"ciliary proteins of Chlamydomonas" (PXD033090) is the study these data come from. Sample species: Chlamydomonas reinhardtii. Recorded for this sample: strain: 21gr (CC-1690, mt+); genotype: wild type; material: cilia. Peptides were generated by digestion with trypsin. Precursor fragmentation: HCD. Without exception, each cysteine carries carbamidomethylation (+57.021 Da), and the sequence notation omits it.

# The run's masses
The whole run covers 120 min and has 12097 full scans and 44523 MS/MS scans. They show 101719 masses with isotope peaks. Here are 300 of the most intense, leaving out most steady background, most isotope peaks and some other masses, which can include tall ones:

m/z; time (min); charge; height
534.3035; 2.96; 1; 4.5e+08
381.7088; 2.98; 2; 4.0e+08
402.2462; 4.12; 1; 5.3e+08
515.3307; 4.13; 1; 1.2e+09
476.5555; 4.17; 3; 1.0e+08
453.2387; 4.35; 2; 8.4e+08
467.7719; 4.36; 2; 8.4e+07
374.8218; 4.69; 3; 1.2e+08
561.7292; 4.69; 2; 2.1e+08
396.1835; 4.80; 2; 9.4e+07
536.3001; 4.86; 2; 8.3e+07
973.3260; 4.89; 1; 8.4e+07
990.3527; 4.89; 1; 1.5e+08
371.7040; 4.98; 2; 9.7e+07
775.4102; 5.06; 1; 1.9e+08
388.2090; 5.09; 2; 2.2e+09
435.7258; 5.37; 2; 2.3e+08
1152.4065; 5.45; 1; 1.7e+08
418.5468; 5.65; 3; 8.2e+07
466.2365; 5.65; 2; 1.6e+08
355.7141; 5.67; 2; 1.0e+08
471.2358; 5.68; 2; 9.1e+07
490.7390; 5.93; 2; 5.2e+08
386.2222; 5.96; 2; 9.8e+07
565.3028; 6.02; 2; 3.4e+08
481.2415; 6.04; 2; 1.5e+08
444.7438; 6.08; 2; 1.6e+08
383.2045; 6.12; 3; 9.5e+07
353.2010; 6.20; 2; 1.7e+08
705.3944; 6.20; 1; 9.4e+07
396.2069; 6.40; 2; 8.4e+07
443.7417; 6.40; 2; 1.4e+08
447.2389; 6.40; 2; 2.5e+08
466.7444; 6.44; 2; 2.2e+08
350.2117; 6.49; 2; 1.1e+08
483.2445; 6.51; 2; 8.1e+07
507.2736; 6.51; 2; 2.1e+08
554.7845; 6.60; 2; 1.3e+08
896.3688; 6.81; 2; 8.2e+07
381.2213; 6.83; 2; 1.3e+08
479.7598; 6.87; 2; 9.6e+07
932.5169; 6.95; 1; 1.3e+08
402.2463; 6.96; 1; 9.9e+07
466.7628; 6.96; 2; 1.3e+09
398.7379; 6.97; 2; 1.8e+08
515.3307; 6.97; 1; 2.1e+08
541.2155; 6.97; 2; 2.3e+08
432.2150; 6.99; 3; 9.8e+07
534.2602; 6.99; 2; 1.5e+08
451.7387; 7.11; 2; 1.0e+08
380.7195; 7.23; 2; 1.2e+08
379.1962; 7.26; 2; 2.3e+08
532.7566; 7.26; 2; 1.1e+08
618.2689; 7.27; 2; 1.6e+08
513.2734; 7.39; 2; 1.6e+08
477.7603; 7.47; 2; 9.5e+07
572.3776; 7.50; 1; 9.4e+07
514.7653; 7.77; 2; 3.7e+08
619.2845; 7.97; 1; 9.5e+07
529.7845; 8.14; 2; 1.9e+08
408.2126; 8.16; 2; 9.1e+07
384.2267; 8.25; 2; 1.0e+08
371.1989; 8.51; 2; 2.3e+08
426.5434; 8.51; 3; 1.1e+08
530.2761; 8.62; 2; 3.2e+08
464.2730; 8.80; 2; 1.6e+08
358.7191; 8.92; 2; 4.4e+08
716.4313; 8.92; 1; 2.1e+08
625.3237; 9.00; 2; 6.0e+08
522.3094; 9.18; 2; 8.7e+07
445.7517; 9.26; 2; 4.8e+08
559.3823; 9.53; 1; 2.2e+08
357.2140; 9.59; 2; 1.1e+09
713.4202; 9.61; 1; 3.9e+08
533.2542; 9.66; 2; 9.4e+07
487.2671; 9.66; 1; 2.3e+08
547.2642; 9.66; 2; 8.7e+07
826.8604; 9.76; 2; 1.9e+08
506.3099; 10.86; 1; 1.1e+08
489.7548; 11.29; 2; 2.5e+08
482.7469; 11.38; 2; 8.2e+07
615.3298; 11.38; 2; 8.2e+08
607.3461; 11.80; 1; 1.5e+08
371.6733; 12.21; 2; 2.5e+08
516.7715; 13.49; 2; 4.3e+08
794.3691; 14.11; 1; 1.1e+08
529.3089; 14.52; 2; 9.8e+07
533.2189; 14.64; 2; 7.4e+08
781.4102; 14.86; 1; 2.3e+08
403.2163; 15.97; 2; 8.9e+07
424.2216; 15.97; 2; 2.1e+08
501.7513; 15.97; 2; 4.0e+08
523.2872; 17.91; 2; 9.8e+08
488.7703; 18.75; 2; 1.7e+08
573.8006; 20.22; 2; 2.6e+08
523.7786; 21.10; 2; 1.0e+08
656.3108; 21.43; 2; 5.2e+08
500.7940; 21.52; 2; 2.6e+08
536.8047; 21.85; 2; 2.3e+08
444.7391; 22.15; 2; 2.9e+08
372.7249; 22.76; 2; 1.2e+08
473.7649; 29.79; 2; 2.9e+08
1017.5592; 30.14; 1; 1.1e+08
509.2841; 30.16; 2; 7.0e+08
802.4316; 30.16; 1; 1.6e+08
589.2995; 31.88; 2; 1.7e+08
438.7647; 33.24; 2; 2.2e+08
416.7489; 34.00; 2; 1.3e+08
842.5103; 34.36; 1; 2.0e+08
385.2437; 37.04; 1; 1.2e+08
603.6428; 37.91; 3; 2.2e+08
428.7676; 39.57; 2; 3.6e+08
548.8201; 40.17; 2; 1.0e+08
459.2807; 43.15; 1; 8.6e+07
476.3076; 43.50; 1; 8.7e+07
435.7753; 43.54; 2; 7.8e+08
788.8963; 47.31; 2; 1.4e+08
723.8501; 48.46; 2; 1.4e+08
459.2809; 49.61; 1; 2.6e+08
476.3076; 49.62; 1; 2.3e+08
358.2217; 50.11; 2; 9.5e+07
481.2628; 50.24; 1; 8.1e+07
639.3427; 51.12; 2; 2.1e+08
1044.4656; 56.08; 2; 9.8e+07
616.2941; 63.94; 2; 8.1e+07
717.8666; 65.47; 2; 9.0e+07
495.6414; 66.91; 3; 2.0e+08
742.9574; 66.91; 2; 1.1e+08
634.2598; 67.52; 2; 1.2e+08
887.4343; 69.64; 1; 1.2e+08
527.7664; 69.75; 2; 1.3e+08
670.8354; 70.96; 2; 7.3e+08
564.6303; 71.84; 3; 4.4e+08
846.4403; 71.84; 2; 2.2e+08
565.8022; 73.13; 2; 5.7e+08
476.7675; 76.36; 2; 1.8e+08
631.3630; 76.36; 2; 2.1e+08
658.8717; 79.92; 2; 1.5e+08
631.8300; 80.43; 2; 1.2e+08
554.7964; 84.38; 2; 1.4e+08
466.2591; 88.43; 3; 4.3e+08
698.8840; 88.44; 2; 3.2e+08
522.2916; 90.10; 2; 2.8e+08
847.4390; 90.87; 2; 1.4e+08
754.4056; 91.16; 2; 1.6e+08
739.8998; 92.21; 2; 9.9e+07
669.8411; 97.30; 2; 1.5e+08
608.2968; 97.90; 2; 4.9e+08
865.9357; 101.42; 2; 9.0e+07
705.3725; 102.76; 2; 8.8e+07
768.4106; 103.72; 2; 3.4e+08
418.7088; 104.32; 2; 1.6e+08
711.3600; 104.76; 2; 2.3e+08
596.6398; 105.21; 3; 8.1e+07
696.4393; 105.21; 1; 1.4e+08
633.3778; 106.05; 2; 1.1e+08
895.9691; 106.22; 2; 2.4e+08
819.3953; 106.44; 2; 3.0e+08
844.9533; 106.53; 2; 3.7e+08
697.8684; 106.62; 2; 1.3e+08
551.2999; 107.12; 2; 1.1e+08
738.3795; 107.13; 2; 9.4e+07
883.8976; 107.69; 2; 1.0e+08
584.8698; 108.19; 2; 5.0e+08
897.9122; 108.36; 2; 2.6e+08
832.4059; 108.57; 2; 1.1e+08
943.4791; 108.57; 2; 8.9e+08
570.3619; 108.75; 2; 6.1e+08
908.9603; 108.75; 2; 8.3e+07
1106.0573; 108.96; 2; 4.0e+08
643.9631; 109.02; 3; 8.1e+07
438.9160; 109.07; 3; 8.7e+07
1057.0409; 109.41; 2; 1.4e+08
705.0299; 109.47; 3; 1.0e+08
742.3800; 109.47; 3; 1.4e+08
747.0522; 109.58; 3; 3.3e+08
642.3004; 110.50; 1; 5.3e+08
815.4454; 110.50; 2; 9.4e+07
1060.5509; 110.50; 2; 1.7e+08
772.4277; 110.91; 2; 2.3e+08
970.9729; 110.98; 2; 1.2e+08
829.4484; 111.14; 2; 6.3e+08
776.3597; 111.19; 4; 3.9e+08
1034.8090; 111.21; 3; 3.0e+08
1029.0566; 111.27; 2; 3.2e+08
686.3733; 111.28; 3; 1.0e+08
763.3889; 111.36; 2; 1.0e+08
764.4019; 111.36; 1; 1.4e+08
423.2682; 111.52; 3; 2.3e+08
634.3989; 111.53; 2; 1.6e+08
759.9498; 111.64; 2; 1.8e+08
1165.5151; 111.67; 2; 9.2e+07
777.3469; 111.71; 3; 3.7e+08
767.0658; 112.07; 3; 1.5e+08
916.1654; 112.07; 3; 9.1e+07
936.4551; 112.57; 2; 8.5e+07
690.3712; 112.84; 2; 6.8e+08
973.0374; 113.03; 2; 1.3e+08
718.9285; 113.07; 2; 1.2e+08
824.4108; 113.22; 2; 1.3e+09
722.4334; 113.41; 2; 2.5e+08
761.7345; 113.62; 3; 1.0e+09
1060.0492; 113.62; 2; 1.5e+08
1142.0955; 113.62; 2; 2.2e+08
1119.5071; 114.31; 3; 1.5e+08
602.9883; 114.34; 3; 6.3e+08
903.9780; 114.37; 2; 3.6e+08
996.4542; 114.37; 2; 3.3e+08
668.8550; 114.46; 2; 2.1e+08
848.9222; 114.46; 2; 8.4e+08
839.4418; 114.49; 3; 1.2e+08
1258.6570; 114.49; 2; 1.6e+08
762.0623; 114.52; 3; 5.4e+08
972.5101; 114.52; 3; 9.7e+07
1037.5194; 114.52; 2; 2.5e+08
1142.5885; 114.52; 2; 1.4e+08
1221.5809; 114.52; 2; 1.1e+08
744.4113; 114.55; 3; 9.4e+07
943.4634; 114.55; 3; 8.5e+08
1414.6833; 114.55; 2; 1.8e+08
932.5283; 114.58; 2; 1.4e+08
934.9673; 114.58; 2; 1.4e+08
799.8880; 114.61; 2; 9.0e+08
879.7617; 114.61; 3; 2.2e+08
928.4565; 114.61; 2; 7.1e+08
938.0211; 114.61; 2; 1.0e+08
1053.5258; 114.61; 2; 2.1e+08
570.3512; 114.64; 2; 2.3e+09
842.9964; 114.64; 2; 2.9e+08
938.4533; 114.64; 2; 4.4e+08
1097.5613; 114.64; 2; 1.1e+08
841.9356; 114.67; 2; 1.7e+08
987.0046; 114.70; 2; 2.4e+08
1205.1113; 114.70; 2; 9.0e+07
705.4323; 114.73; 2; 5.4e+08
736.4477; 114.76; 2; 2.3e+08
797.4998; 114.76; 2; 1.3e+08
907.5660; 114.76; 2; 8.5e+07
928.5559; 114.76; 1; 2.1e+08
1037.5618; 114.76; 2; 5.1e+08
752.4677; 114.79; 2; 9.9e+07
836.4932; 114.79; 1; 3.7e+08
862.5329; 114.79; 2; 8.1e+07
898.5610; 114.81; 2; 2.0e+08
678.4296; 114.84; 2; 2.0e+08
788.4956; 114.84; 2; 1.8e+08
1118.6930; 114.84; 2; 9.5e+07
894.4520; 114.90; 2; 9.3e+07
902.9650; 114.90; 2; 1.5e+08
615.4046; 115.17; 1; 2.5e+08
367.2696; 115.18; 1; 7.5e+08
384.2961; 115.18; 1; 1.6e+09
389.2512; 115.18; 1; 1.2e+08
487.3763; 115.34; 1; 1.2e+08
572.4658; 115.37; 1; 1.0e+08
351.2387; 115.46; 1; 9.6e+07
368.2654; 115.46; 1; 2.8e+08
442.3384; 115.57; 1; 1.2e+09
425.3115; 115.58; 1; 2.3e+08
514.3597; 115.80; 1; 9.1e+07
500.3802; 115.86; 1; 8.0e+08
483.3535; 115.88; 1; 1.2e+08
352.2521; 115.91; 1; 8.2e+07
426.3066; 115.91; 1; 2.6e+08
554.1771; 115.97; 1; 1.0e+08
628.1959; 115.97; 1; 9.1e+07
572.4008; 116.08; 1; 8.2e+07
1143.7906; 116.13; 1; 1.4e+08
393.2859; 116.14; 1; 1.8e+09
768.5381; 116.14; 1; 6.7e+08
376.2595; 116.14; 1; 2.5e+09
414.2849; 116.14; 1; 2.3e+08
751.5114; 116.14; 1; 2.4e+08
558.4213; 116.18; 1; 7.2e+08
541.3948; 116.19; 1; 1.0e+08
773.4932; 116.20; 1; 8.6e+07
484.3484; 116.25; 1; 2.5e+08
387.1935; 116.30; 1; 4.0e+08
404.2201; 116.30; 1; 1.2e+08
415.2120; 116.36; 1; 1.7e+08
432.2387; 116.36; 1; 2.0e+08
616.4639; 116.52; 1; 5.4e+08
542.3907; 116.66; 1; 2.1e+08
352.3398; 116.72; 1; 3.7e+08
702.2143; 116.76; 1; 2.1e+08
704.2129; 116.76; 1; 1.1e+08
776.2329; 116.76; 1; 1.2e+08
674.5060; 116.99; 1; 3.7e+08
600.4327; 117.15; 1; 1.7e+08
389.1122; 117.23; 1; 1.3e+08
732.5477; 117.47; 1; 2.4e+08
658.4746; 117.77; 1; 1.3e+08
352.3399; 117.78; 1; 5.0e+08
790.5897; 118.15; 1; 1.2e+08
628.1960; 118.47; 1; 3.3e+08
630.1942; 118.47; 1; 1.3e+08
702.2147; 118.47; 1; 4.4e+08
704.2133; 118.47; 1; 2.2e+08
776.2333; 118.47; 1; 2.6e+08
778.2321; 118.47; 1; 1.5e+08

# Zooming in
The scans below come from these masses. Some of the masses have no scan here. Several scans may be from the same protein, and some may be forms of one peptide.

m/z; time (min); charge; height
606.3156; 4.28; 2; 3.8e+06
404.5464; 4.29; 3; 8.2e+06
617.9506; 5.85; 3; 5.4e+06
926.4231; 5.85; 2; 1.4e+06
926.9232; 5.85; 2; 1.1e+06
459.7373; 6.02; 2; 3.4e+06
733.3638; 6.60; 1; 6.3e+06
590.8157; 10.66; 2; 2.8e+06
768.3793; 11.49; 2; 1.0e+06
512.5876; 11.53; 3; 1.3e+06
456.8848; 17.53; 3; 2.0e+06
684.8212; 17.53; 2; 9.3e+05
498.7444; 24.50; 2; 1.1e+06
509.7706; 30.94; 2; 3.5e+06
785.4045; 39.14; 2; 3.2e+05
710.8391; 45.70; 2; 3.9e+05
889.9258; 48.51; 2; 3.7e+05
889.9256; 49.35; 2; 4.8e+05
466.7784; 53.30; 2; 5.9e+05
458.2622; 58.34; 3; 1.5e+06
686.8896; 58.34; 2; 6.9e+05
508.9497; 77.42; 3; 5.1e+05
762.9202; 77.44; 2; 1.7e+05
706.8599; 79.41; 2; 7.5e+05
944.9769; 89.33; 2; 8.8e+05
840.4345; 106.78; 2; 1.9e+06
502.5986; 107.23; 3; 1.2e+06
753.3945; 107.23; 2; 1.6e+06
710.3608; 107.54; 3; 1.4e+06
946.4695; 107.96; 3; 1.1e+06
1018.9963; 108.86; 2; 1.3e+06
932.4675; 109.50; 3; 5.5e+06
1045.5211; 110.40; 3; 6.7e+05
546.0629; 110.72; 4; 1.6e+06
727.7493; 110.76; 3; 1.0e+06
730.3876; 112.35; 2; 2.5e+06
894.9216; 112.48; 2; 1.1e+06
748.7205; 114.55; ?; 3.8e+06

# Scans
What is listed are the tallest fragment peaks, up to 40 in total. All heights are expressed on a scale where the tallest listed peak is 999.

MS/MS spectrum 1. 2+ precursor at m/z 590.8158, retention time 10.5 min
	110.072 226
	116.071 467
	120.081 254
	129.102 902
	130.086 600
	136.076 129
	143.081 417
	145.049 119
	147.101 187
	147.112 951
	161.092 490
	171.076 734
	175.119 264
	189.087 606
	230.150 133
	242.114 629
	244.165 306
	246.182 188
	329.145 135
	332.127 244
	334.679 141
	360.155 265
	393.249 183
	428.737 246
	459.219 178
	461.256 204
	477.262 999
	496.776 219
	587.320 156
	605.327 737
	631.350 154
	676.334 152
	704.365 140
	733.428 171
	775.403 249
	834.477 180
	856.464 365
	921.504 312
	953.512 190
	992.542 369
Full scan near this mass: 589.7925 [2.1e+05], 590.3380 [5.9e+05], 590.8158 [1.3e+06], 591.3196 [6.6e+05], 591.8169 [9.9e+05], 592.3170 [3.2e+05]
Peak annotations: 147.11 -> y1, 246.18 -> y2, 393.25 -> y3, 605.33 -> y5, 733.43 -> y6, 834.48 -> y7, 921.50 -> y8, 461.26 -> y8^2, 992.54 -> y9, 496.78 -> y9^2, 189.09 -> b2, 129.10 -> y1-18, 130.09 -> y1-17, 587.32 -> y5-18, 171.08 -> b2-18, 242.11 -> b3-18, 329.15 -> b4-18, 459.22 -> b9-18^2, 161.09 -> a2, 230.15 -> int. TK, 360.16 -> int. PDF, 120.08 -> imm(F)
Likeliest peptide: STASTKPDFVK
Match probability: 0.99
Next best: none close

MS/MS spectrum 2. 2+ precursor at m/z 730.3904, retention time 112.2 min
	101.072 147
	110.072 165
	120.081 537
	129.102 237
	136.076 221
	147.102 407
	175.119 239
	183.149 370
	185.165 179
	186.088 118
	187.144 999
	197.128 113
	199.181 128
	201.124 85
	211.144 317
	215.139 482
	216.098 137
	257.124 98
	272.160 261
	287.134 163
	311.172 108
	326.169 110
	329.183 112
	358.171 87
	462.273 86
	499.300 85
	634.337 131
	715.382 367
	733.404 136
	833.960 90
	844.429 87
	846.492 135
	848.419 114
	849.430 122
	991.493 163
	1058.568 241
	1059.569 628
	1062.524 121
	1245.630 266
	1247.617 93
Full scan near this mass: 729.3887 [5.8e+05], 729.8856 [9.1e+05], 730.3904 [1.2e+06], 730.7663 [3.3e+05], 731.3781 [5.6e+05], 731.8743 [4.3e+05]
Peak annotations: 175.12 -> y1, 634.34 -> y6, 733.40 -> y7, 848.42 -> y8, 1058.57 -> y10, 215.14 -> b2, 272.16 -> b3, 197.13 -> b2-18, 187.14 -> a2, 326.17 -> int. PLD, 849.43 -> y8+i, 1059.57 -> y10+i
Likeliest peptide: TLGEPLDVGMSLAR with an M+1 precursor
Match probability: 0.99
Next best: none close

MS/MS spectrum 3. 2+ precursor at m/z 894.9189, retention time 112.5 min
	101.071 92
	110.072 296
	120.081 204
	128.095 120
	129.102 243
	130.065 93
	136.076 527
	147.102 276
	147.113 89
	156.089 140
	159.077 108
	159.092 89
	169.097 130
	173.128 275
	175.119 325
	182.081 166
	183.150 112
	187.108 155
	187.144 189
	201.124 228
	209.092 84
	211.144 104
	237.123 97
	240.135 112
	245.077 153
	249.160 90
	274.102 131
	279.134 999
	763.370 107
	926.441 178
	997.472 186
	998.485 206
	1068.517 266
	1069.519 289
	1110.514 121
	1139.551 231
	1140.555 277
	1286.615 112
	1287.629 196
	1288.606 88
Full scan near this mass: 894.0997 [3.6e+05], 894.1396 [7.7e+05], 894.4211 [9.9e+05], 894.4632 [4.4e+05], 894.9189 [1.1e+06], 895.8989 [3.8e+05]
Peak annotations: 175.12 -> y1, 763.37 -> y6, 926.44 -> y7, 997.47 -> y8, 1068.52 -> y9, 1139.55 -> y10, 1286.62 -> y11, 187.11 -> b2, 169.10 -> b2-18, 240.14 -> b3-18, 274.10 -> int. SAD, 120.08 -> imm(F), 136.08 -> imm(Y), 1069.52 -> y9+i, 1140.56 -> y10+i
Likeliest peptide: VSADEFAAAYNMTLER with an M+1 precursor
Match probability: 0.99
Next best: none close

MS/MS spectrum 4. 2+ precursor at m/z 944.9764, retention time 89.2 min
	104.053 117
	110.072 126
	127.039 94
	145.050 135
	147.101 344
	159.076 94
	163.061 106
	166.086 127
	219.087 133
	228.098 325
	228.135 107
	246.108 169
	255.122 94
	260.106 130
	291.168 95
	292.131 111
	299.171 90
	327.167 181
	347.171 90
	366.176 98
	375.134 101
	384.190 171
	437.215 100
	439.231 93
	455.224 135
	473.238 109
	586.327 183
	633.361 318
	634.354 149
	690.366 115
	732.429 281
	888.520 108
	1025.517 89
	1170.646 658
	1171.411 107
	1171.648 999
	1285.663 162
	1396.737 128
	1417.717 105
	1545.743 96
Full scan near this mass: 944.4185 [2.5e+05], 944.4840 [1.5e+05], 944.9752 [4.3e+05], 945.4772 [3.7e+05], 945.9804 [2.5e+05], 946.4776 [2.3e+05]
Peak annotations: 633.36 -> y7, 732.43 -> y8, 888.52 -> y10, 1170.65 -> y14, 1285.66 -> y15, 159.08 -> b2, 246.11 -> b3, 473.24 -> b6, 228.10 -> b3-18, 327.17 -> b4-18, 384.19 -> b5-18, 455.22 -> b6-18, 228.14 -> int. VGA, 260.11 -> int. GAM, 375.13 -> int. GAMD, 439.23 -> int. PGGAGV, 104.05 -> imm(M)
Likeliest peptide: TGSVGAMDPGGAGVVGTTGGLK
Match probability: 0.90
Next best: none close

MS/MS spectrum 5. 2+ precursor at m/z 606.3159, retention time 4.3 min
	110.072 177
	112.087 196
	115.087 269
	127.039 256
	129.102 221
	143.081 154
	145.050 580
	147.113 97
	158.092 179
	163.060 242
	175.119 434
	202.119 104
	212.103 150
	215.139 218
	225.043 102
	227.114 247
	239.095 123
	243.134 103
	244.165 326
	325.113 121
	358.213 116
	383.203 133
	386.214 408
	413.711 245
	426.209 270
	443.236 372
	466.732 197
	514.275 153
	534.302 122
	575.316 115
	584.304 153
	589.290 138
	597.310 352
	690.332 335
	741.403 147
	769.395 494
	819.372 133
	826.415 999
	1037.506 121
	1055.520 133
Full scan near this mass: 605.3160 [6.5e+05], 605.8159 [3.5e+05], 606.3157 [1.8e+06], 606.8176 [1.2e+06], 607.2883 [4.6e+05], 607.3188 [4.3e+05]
Peak annotations: 175.12 -> y1, 443.24 -> y5, 514.28 -> y6, 826.42 -> y9, 413.71 -> y9^2, 143.08 -> b2, 386.21 -> b4, 597.31 -> b6, 769.40 -> b8, 1037.51 -> b12, 158.09 -> y1-17, 426.21 -> y5-17, 212.10 -> b3-18, 115.09 -> a2, 202.12 -> a3, 741.40 -> a8, 112.09 -> imm(R-17)
Likeliest peptide: AASRPNTAPGGGR
Match probability: 0.99
Next best: none close

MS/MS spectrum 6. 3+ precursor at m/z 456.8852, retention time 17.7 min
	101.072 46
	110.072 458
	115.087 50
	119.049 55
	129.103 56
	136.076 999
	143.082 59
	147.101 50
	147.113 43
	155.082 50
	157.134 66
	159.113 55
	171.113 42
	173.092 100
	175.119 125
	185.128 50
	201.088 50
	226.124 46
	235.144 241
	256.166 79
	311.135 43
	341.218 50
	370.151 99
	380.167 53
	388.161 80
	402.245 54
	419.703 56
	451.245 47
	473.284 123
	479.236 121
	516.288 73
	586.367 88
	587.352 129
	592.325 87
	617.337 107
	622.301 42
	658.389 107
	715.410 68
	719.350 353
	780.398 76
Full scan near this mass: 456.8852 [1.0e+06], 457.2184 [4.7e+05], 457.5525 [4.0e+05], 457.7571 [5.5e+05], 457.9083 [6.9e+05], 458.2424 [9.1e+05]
Peak annotations: 175.12 -> y1, 622.30 -> y5, 719.35 -> y6, 419.70 -> y7-18^2, 235.14 -> a2, 370.15 -> int. SYH-18, 388.16 -> int. SYH, 110.07 -> imm(H), 136.08 -> imm(Y)
Likeliest peptide: YVSYHPTVSCR
Match probability: 0.90
Next best: none close

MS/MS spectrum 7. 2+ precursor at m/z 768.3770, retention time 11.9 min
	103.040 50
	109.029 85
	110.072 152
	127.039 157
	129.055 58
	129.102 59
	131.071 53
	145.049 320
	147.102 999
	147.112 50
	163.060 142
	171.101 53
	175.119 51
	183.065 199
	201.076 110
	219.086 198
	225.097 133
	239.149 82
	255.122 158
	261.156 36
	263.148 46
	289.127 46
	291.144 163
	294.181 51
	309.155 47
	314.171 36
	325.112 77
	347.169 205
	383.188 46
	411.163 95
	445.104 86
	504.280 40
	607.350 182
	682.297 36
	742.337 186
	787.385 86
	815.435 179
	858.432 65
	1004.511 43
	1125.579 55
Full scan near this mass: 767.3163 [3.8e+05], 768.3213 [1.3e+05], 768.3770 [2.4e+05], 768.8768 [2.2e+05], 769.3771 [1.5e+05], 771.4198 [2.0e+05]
Peak annotations: 147.11 -> y1, 261.16 -> y3, 504.28 -> y6, 787.39 -> y9, 858.43 -> y10, 1125.58 -> y13, 225.10 -> b2, 411.16 -> b4, 129.10 -> y1-18, 110.07 -> imm(H)
Likeliest peptide: HSGEPAVAPADSGVGGK
Match probability: 0.90
Next best: none close

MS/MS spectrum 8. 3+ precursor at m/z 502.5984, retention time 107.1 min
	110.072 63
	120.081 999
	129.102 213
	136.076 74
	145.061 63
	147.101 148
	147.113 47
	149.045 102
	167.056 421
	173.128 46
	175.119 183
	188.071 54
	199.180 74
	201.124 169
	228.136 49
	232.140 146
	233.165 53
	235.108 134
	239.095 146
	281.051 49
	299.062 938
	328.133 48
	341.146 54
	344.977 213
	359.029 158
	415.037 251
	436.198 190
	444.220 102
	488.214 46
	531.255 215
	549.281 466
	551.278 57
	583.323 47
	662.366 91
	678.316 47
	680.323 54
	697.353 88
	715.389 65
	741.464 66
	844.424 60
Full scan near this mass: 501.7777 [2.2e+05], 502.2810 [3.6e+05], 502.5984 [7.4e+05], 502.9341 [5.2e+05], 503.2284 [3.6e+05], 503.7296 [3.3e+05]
Peak annotations: 175.12 -> y1, 436.20 -> y3, 549.28 -> y4, 662.37 -> y5, 697.35 -> b6, 844.42 -> b7, 680.32 -> b6-17, 201.12 -> a2, 341.15 -> int. PEN, 488.21 -> int. PENF, 120.08 -> imm(F)
Likeliest peptide: DIKPENFLLTCR
Match probability: 0.90
Next best: none close

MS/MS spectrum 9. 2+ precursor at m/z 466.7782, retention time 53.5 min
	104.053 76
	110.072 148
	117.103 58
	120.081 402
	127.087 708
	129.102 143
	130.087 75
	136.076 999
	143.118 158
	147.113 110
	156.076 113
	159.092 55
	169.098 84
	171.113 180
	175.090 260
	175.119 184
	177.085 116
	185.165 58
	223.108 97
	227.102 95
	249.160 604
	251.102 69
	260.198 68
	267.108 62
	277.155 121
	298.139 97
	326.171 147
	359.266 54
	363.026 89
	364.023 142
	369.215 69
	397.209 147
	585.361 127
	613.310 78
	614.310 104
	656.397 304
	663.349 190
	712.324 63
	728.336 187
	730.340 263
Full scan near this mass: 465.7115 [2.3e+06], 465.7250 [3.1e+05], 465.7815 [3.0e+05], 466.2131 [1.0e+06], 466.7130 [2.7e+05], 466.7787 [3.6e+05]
Peak annotations: 147.11 -> y1, 260.20 -> y2, 359.27 -> y3, 585.36 -> y5, 656.40 -> y6, 277.16 -> b2, 129.10 -> y1-18, 130.09 -> y1-17, 249.16 -> a2, 298.14 -> int. APE, 326.17 -> int. PEV, 397.21 -> int. APEV, 136.08 -> imm(Y)
Likeliest peptide: YIAPEVIK
Match probability: 0.99
Next best: none close

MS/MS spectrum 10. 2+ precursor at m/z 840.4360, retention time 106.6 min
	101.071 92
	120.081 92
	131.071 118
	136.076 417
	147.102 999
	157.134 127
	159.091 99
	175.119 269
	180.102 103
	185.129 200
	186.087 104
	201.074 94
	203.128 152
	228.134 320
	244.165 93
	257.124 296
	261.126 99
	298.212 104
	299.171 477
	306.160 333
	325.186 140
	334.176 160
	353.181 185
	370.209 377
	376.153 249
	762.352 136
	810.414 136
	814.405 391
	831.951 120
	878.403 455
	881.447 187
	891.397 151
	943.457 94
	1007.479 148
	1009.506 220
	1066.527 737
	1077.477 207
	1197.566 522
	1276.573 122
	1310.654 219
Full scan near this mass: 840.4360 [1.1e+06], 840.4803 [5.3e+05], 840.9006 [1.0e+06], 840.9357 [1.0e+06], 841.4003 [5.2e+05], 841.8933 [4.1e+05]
Peak annotations: 175.12 -> y1, 810.41 -> y7, 881.45 -> y8, 1009.51 -> y10, 1066.53 -> y11, 1197.57 -> y12, 1310.65 -> y13, 228.13 -> b2, 299.17 -> b3, 370.21 -> b4, 353.18 -> b4-17, 186.09 -> int. GGA, 257.12 -> int. NAA, 101.07 -> imm(Q), 120.08 -> imm(F)
Likeliest peptide: LNAALMGGAASTFATQR
Match probability: 0.99
Next best: none close
Probable second peptide in the scan: GIYAAQWEAQAADMR [z=2] - 306.16 -> y2, 334.18 -> b3, 762.35 -> y7, 891.40 -> y8, 1077.48 -> y9, 1276.57 -> y11

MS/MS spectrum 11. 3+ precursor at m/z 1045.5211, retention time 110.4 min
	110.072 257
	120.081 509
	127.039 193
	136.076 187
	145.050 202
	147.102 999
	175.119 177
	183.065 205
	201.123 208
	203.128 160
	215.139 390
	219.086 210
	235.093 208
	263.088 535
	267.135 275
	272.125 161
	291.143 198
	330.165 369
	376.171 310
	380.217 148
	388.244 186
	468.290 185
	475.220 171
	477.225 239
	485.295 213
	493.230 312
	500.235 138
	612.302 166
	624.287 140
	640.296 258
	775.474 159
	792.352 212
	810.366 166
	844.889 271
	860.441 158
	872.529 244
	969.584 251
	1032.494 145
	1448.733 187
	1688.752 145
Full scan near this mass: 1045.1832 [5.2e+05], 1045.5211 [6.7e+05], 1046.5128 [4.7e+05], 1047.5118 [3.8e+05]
Peak annotations: 175.12 -> y1, 468.29 -> y4, 775.47 -> y7, 388.24 -> y7^2, 872.53 -> y8, 969.58 -> y9, 485.30 -> y9^2, 860.44 -> b8-18, 110.07 -> imm(H), 120.08 -> imm(F), 136.08 -> imm(Y)
Likeliest peptide: TTHERPVGGGTYNSGNFWDSPPPPLPPVR with an M+2 precursor
Match probability: 0.60
Next best: none close

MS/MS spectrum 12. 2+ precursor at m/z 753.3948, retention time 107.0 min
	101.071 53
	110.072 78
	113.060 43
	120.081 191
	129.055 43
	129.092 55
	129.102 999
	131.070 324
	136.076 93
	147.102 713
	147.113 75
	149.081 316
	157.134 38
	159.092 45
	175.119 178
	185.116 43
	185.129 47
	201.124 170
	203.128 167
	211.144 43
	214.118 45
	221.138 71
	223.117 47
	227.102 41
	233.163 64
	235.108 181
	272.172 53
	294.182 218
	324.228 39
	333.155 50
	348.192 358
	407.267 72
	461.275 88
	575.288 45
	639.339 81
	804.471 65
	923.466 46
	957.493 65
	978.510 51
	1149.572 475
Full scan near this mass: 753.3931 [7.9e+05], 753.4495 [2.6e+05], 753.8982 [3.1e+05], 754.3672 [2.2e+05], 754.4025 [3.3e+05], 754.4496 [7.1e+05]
Peak annotations: 175.12 -> y1, 923.47 -> y7, 1149.57 -> y9, 575.29 -> y9^2, 639.34 -> y10^2, 957.49 -> b8, 201.12 -> a2, 120.08 -> imm(F)
Likeliest peptide: DIKPENFLLTCR
Match probability: 0.90
Next best: none close

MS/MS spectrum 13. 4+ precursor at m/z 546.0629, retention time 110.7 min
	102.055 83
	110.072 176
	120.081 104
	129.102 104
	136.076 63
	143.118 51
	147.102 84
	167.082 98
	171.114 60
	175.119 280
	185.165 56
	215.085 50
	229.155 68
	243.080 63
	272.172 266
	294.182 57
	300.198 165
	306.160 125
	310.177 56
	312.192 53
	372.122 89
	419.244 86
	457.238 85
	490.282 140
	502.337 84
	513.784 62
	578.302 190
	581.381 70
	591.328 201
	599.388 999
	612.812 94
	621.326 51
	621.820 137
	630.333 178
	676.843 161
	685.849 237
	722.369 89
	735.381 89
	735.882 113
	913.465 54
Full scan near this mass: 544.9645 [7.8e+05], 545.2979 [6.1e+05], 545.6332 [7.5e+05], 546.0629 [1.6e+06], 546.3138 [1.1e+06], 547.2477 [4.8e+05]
Peak annotations: 175.12 -> y1, 502.34 -> y4, 599.39 -> y5, 300.20 -> y5^2, 913.47 -> b9, 457.24 -> b9^2, 513.78 -> b10^2, 578.30 -> b11^2, 621.82 -> b12^2, 685.85 -> b13^2, 735.38 -> b14^2, 581.38 -> y5-18, 612.81 -> b12-18^2, 676.84 -> b13-18^2, 294.18 -> int. IPT-18, 312.19 -> int. IPT, 102.06 -> imm(E), 110.07 -> imm(H), 735.88 -> b14^2+i
Likeliest peptide: KGPPPAPMHLESQVIPTLIR
Match probability: 0.90
Next best: none close

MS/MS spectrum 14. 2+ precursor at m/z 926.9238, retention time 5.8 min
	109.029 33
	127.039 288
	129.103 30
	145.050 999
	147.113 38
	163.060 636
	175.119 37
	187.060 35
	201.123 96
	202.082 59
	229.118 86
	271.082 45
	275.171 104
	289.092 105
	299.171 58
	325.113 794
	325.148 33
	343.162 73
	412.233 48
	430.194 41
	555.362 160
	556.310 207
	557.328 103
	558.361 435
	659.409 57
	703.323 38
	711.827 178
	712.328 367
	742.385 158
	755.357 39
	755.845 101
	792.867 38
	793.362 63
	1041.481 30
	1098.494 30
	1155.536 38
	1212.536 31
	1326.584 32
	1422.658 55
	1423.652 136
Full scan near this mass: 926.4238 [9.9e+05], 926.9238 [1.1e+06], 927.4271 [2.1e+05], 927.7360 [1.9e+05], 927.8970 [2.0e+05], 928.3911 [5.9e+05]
Peak annotations: 147.11 -> y1, 275.17 -> y3, 412.23 -> y4, 1422.66 -> y20, 711.83 -> y20^2, 229.12 -> b2, 343.16 -> b3, 430.19 -> b4, 129.10 -> y1-18, 703.32 -> y20-17^2, 325.15 -> b3-18, 201.12 -> a2, 712.33 -> y20^2+i, 1423.65 -> y20+i
Likeliest peptide: DLNSPGGGGGGGGGGGGGTAHGAK with an M+1 precursor
Match probability: 0.90
Next best: none close

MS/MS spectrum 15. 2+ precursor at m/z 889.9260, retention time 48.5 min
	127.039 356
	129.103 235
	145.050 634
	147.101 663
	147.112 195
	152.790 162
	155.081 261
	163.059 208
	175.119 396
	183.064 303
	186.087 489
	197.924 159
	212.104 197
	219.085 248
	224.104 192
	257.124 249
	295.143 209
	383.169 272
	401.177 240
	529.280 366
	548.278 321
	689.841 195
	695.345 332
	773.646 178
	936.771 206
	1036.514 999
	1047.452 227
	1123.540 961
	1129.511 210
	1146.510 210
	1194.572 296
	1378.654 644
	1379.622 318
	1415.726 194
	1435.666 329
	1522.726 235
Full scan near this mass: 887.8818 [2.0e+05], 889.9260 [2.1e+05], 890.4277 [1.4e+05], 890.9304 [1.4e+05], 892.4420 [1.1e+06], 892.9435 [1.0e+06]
Peak annotations: 175.12 -> y1, 548.28 -> y5, 695.35 -> y6, 1036.51 -> y11, 1123.54 -> y12, 1194.57 -> y13, 1378.65 -> y15, 689.84 -> y15^2, 1435.67 -> y16, 1522.73 -> y17, 186.09 -> b3, 257.12 -> b4, 401.18 -> b6, 383.17 -> b6-18, 155.08 -> int. GP
Likeliest peptide: GGAASGPSASGGGGLFGSTQR
Match probability: 0.99
Next best: none close

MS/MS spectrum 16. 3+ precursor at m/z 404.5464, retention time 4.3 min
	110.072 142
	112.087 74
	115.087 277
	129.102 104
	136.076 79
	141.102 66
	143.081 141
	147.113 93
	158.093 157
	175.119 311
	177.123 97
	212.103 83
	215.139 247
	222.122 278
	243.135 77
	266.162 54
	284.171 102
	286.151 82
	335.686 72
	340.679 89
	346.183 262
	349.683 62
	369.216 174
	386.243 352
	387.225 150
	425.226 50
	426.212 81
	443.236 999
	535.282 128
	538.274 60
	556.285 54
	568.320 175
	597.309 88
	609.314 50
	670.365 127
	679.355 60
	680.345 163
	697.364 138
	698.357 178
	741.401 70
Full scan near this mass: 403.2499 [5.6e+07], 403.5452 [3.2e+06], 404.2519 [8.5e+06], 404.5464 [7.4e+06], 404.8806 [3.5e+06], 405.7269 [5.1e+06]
The same neutral mass as scan 5, at another charge and at about the same time. Recurring here: scan 5's b2, b6, y1 and y5.
Peak annotations: 175.12 -> y1, 346.18 -> y4, 443.24 -> y5, 222.12 -> y5^2, 535.28 -> y11^2, 143.08 -> b2, 597.31 -> b6, 698.36 -> b7, 349.68 -> b7^2, 158.09 -> y1-17, 426.21 -> y5-17, 212.10 -> b3-18, 680.35 -> b7-18, 340.68 -> b7-18^2, 115.09 -> a2, 670.37 -> a7, 112.09 -> imm(R-17)
Likeliest peptide: AASRPNTAPGGGR
Match probability: 0.99
Next best: none close

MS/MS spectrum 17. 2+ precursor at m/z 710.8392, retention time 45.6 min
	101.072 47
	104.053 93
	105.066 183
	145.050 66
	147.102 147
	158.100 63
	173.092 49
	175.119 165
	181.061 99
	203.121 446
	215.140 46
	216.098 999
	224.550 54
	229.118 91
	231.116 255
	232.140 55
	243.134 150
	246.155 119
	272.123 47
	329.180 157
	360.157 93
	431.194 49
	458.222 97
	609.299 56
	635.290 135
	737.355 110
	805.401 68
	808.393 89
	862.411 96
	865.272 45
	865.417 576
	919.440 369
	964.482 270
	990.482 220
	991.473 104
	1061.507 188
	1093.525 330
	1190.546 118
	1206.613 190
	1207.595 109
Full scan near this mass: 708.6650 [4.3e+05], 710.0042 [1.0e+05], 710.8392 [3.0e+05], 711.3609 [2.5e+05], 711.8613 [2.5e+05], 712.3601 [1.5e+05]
Peak annotations: 175.12 -> y1, 232.14 -> y2, 635.29 -> y6, 805.40 -> y8, 862.41 -> y9, 919.44 -> y10, 990.48 -> y11, 1061.51 -> y12, 1190.55 -> y13, 231.12 -> b2, 360.16 -> b3, 431.19 -> b4, 203.12 -> a2, 272.12 -> int. EAA, 104.05 -> imm(M)
Likeliest peptide: MVEAAGGGLGNTMGR
Match probability: 0.99
Next best: none close
Probable second peptide in the scan: SQIEVGAQAYEAR [z=2] - 216.10 -> b2, 246.16 -> y2, 329.18 -> b3, 458.22 -> b4, 609.30 -> y5, 737.36 -> y6, 808.39 -> y7, 865.42 -> y8, 964.48 -> y9, 1093.53 -> y10, 1206.61 -> y11

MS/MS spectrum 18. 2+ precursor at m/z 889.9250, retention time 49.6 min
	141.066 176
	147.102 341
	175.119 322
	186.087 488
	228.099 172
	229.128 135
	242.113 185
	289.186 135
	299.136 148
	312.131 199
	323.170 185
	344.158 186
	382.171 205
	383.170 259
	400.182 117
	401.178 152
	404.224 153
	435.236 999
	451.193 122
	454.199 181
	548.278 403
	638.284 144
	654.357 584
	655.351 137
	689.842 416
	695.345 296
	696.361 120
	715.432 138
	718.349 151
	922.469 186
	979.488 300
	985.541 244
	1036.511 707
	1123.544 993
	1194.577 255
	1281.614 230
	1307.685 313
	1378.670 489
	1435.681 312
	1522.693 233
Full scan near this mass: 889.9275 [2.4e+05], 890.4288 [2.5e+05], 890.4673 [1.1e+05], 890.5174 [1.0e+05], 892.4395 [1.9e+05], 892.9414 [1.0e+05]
The same precursor as scan 15. The peaks in common include that scan's y5, y6, y11, y12, y13, y15, y15^2 and y16.
Peak annotations: 175.12 -> y1, 404.22 -> y3, 548.28 -> y5, 695.35 -> y6, 922.47 -> y9, 979.49 -> y10, 1036.51 -> y11, 1123.54 -> y12, 1194.58 -> y13, 1281.61 -> y14, 1378.67 -> y15, 689.84 -> y15^2, 1435.68 -> y16, 718.35 -> y16^2, 186.09 -> b3, 344.16 -> b5, 401.18 -> b6, 383.17 -> b6-18, 638.28 -> b9-18, 242.11 -> int. SGP, 400.18 -> int. PSASG
Likeliest peptide: GGAASGPSASGGGGLFGSTQR
Match probability: 0.99
Next best: none close

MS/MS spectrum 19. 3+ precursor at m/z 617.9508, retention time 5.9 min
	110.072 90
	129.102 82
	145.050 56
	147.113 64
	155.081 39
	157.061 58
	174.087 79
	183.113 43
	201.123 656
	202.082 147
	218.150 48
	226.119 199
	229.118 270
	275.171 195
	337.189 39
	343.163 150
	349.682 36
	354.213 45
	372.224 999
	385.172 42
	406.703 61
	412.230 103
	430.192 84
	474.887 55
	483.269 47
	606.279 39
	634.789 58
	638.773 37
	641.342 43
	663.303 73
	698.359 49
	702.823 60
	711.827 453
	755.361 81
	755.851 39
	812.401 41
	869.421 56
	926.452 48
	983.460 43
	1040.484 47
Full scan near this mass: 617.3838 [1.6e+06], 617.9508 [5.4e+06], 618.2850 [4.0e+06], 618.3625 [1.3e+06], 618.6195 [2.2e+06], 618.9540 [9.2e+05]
Peak annotations: 147.11 -> y1, 218.15 -> y2, 275.17 -> y3, 412.23 -> y4, 483.27 -> y5, 641.34 -> y7, 698.36 -> y8, 349.68 -> y8^2, 812.40 -> y10, 406.70 -> y10^2, 869.42 -> y11, 926.45 -> y12, 983.46 -> y13, 1040.48 -> y14, 606.28 -> y17^2, 634.79 -> y18^2, 663.30 -> y19^2, 711.83 -> y20^2, 229.12 -> b2, 343.16 -> b3, 430.19 -> b4, 129.10 -> y1-18, 702.82 -> y20-18^2, 201.12 -> a2, 155.08 -> int. PG, 174.09 -> int. NS-28, 202.08 -> int. NS, 110.07 -> imm(H)
Likeliest peptide: DLNSPGGGGGGGGGGGGGTAHGAK
Match probability: 0.99
Next best: none close

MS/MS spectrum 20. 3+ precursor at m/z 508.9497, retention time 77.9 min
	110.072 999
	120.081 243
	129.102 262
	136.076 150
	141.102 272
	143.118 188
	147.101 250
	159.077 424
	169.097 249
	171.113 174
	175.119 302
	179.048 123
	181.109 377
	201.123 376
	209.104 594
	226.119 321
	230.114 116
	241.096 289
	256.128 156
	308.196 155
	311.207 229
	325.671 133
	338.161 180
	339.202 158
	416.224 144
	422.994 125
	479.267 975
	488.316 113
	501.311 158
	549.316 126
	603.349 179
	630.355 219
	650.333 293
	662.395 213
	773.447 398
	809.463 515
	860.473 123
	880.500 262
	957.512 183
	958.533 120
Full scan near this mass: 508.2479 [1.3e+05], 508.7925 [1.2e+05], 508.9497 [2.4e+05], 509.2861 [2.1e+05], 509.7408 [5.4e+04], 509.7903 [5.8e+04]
Peak annotations: 175.12 -> y1, 416.22 -> y4, 650.33 -> y6, 325.67 -> y6^2, 860.47 -> y8, 957.51 -> y9, 479.27 -> y9^2, 159.08 -> b2, 230.11 -> b3, 226.12 -> int. GAP, 308.20 -> int. LPP, 339.20 -> int. PAGL, 110.07 -> imm(H)
Likeliest peptide: TGAPAGLPPLPHSPGR
Match probability: 0.90
Next best: none close

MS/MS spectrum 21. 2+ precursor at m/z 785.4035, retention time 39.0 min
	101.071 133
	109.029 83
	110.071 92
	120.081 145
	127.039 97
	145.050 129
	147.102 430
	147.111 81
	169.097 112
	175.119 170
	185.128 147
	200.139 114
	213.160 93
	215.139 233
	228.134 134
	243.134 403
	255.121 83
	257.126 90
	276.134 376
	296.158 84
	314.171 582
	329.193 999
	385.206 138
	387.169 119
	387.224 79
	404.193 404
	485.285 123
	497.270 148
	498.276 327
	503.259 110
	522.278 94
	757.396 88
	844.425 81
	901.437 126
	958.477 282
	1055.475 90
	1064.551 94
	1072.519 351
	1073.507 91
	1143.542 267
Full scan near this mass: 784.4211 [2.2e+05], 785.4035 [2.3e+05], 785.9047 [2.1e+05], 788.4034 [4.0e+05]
Peak annotations: 175.12 -> y1, 329.19 -> y3, 485.29 -> y5, 757.40 -> y8, 844.43 -> y9, 901.44 -> y10, 958.48 -> y11, 1072.52 -> y12, 1143.54 -> y13, 243.13 -> b2, 314.17 -> b3, 1055.48 -> y12-17, 296.16 -> b3-18, 215.14 -> a2, 185.13 -> int. AL, 385.21 -> int. EALA, 101.07 -> imm(Q)
Likeliest peptide: LEALANGGSGSQGVPGR
Match probability: 0.99
Next best: none close

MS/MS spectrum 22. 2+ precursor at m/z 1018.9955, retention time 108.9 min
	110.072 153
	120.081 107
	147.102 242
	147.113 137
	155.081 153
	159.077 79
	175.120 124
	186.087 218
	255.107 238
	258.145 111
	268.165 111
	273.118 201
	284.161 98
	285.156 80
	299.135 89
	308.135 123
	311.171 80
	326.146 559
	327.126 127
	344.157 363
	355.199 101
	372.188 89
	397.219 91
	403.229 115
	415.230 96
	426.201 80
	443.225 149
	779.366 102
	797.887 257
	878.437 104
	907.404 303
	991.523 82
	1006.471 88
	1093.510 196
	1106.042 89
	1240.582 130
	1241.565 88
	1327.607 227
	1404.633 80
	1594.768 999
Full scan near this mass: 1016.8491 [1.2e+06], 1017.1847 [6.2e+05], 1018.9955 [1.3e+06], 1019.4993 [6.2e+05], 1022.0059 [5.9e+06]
Peak annotations: 175.12 -> y1, 907.40 -> y9, 1006.47 -> y10, 1093.51 -> y11, 1240.58 -> y12, 1327.61 -> y13, 1594.77 -> y16, 797.89 -> y16^2, 186.09 -> b2, 273.12 -> b3, 344.16 -> b4, 443.23 -> b5, 255.11 -> b3-18, 326.15 -> b4-18, 327.13 -> b4-17, 426.20 -> b5-17, 415.23 -> a5, 155.08 -> int. PG, 159.08 -> int. SA, 258.15 -> int. SAV, 268.17 -> int. AVP, 355.20 -> int. SAVP, 372.19 -> int. NSAV, 120.08 -> imm(F)
Likeliest peptide: ANSAVPGLSFSVGSNQSMGAR
Match probability: 0.99
Next best: none close

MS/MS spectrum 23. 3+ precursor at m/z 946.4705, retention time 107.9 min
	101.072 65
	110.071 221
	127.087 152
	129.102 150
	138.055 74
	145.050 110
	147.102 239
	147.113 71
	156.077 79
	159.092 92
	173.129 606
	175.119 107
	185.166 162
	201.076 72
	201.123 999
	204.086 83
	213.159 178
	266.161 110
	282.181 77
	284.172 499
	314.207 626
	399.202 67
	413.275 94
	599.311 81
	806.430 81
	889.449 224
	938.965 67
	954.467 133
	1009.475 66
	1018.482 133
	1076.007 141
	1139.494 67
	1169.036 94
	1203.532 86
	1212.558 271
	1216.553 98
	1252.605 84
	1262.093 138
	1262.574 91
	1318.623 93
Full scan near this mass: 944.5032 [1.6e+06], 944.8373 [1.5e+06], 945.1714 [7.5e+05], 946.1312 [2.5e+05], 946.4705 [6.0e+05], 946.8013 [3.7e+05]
Peak annotations: 147.11 -> y1, 284.17 -> y2, 399.20 -> y3, 599.31 -> y5, 889.45 -> y20^2, 1018.48 -> y22^2, 1076.01 -> y23^2, 1169.04 -> y24^2, 1212.56 -> y25^2, 1262.09 -> y26^2, 1318.62 -> y27^2, 201.12 -> b2, 314.21 -> b3, 413.28 -> b4, 129.10 -> y1-18, 266.16 -> y2-18, 1009.48 -> y22-18^2, 173.13 -> a2, 185.17 -> int. VL-28, 213.16 -> int. VL, 110.07 -> imm(H), 159.09 -> imm(W)
Likeliest peptide: TVLVSWDEEGGGGGGGGRPEGVALSIDHK with an M+1 precursor
Match probability: 0.90
Next best: none close

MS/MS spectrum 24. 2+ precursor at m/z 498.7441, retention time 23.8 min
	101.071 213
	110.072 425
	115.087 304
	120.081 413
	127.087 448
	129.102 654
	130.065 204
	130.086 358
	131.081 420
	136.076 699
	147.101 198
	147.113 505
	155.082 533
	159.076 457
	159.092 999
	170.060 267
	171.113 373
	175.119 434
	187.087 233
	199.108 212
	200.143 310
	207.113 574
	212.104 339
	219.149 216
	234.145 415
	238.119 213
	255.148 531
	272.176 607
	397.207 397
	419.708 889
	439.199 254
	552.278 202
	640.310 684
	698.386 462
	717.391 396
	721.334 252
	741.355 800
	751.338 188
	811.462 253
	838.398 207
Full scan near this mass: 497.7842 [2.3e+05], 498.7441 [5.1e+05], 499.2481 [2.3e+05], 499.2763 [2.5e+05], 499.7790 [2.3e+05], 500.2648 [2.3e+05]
Peak annotations: 147.11 -> y1, 234.15 -> y2, 397.21 -> y3, 640.31 -> y5, 741.36 -> y6, 419.71 -> y7^2, 159.08 -> b2, 129.10 -> y1-18, 130.09 -> y1-17, 238.12 -> b3-18, 131.08 -> a2, 127.09 -> int. GP-28, 155.08 -> int. GP, 171.11 -> int. PT-28, 199.11 -> int. PT, 136.08 -> imm(Y), 159.09 -> imm(W)
Likeliest peptide: TGPTGWYSK
Match probability: 0.99
Next best: none close

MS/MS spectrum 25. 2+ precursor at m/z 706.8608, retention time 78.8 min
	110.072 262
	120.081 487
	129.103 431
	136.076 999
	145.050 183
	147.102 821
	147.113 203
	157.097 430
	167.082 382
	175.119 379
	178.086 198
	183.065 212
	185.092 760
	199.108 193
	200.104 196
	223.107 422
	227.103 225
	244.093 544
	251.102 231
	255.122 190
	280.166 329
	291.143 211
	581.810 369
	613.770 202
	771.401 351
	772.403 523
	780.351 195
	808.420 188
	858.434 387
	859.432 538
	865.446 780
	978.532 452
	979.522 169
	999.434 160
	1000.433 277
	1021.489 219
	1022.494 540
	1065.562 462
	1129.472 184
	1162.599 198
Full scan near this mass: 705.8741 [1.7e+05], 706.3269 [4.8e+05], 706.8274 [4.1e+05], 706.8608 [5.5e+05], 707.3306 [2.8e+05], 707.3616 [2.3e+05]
Peak annotations: 147.11 -> y1, 808.42 -> y7, 865.45 -> y8, 978.53 -> y9, 1065.56 -> y10, 581.81 -> y11^2, 251.10 -> b2, 129.10 -> y1-18, 223.11 -> a2, 136.08 -> imm(Y)
Likeliest peptide: YSPSLGTTSMQLK
Match probability: 0.99
Next best: none close
Probable second peptide in the scan: GDAFYSPEQLER [z=2] - 175.12 -> y1, 244.09 -> b3, 771.40 -> y6, 858.43 -> y7, 1021.49 -> y8

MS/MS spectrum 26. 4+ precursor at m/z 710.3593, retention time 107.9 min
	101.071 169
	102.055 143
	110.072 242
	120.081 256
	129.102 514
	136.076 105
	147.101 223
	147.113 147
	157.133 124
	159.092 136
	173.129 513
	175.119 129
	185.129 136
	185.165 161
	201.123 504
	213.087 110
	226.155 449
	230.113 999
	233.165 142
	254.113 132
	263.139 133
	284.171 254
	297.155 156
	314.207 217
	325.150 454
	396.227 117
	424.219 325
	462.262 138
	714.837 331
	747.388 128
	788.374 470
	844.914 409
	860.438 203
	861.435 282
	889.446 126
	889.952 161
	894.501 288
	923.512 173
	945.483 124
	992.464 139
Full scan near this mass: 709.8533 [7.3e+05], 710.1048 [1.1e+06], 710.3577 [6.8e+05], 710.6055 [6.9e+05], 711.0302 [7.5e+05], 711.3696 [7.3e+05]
Peak annotations: 147.11 -> y1, 284.17 -> y2, 889.45 -> y20^2, 201.12 -> b2, 314.21 -> b3, 129.10 -> y1-18, 173.13 -> a2, 102.06 -> imm(E), 110.07 -> imm(H), 159.09 -> imm(W), 889.95 -> y20^2+i
Likeliest peptide: TVLVSWDEEGGGGGGGGRPEGVALSIDHK with an M+2 precursor
Match probability: 0.60
Next best: none close

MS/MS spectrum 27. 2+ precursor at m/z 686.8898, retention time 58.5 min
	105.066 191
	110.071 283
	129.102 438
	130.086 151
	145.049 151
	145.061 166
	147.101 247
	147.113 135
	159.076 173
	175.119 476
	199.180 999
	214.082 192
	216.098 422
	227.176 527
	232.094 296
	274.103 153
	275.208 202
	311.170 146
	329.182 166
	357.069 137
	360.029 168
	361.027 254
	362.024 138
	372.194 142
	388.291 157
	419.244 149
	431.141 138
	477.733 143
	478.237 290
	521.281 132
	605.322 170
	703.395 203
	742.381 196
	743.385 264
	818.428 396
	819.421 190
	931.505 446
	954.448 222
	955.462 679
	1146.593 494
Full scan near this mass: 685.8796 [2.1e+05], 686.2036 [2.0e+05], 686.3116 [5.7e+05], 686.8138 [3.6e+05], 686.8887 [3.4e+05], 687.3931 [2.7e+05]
Peak annotations: 147.11 -> y1, 275.21 -> y2, 388.29 -> y3, 703.40 -> y6, 818.43 -> y7, 931.51 -> y8, 1146.59 -> y10, 227.18 -> b2, 129.10 -> y1-18, 130.09 -> y1-17, 521.28 -> y9-18^2, 605.32 -> b11-17^2, 199.18 -> a2, 311.17 -> int. LSQ-18, 329.18 -> int. LSQ, 431.14 -> int. DAED
Likeliest peptide: LLSQLDAEDIKK
Match probability: 0.99
Next best: none close

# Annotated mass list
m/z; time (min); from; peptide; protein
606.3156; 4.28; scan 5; AASRPNTAPGGGR; Calmodulin (A0A2K3E512)
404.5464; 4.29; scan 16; AASRPNTAPGGGR; Calmodulin (A0A2K3E512)
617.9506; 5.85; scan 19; DLNSPGGGGGGGGGGGGGTAHGAK; Calmodulin (A0A2K3E512)
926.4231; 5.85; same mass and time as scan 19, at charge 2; DLNSPGGGGGGGGGGGGGTAHGAK; Calmodulin (A0A2K3E512)
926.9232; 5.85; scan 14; DLNSPGGGGGGGGGGGGGTAHGAK with an M+1 precursor; Calmodulin (A0A2K3E512)
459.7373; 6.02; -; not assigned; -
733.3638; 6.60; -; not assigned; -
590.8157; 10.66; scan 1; STASTKPDFVK; Flagellar associated protein (A0A2K3DQN7)
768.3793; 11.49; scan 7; HSGEPAVAPADSGVGGK; Calmodulin (A0A2K3E512)
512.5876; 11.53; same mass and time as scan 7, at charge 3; HSGEPAVAPADSGVGGK; Calmodulin (A0A2K3E512)
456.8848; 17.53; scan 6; YVSYHPTVSCR; PPM-type phosphatase domain-containing protein (A0A2K3DGC8)
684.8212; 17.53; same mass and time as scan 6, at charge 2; YVSYHPTVSCR; PPM-type phosphatase domain-containing protein (A0A2K3DGC8)
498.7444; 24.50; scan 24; TGPTGWYSK; Flagellar associated protein (A0A2K3DQN7)
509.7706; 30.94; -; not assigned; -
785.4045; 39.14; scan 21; LEALANGGSGSQGVPGR; Calmodulin (A0A2K3E512)
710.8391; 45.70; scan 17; MVEAAGGGLGNTMGR; PPM-type phosphatase domain-containing protein (A0A2K3DGC8)
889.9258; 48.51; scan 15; GGAASGPSASGGGGLFGSTQR; PPM-type phosphatase domain-containing protein (A0A2K3DGC8)
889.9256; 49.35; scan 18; GGAASGPSASGGGGLFGSTQR; PPM-type phosphatase domain-containing protein (A0A2K3DGC8)
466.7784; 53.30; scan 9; YIAPEVIK; Calmodulin (A0A2K3E512)
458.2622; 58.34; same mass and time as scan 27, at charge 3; LLSQLDAEDIKK; Calmodulin (A0A2K3E512)
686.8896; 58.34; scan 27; LLSQLDAEDIKK; Calmodulin (A0A2K3E512)
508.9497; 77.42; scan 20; TGAPAGLPPLPHSPGR; Calmodulin (A0A2K3E512)
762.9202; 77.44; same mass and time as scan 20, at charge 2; TGAPAGLPPLPHSPGR; Calmodulin (A0A2K3E512)
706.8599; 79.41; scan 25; YSPSLGTTSMQLK; Calmodulin (A0A2K3E512)
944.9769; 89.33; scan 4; TGSVGAMDPGGAGVVGTTGGLK; Flagellar associated protein (A0A2K3DQN7)
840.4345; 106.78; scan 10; LNAALMGGAASTFATQR; Flagellar associated protein (A0A2K3DQN7)
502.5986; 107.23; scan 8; DIKPENFLLTCR; Calmodulin (A0A2K3E512)
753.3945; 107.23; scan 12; DIKPENFLLTCR; Calmodulin (A0A2K3E512)
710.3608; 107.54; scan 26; TVLVSWDEEGGGGGGGGRPEGVALSIDHK with an M+2 precursor (uncertain); PPM-type phosphatase domain-containing protein (A0A2K3DGC8), if the peptide is right
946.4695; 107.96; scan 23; TVLVSWDEEGGGGGGGGRPEGVALSIDHK with an M+1 precursor; PPM-type phosphatase domain-containing protein (A0A2K3DGC8)
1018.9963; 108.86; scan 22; ANSAVPGLSFSVGSNQSMGAR; PPM-type phosphatase domain-containing protein (A0A2K3DGC8)
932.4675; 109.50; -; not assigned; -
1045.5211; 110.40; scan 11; TTHERPVGGGTYNSGNFWDSPPPPLPPVR with an M+2 precursor (uncertain); Flagellar associated protein (A0A2K3DQN7), if the peptide is right
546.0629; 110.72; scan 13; KGPPPAPMHLESQVIPTLIR; Flagellar associated protein (A0A2K3DQN7)
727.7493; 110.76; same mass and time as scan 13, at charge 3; KGPPPAPMHLESQVIPTLIR; Flagellar associated protein (A0A2K3DQN7)
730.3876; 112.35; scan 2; TLGEPLDVGMSLAR with an M+1 precursor; Flagellar associated protein (A0A2K3DQN7)
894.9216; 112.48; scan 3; VSADEFAAAYNMTLER with an M+1 precursor; Calmodulin (A0A2K3E512)
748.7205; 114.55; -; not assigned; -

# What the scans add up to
- Scans 1, 2, 4, 10, 13 and 24: 6 peptides of Flagellar associated protein (CHLRE_06g297200v5, A0A2K3DQN7). These scans cover residues 32-51, 235-256, 267-283, 356-366, 381-394 and 421-429 of its 446 residues. Scan 11 may belong here too.
- Scans 3, 5, 7, 8, 9, 12, 14, 16, 19, 20, 21, 25 and 27: 10 peptides of Calmodulin (CHLRE_01g003524v5, A0A2K3E512). These scans cover residues 23-39, 110-133, 202-213, 289-300, 332-339, 426-471, 633-648 and 651-663 of its 733 residues.
- Scans 6, 15, 17, 18, 22 and 23: 5 peptides of PPM-type phosphatase domain-containing protein (CHLRE_08g358616v5, A0A2K3DGC8). These scans cover residues 382-417, 476-496, 616-644 and 691-701 of its 776 residues. Scan 26 may belong here too.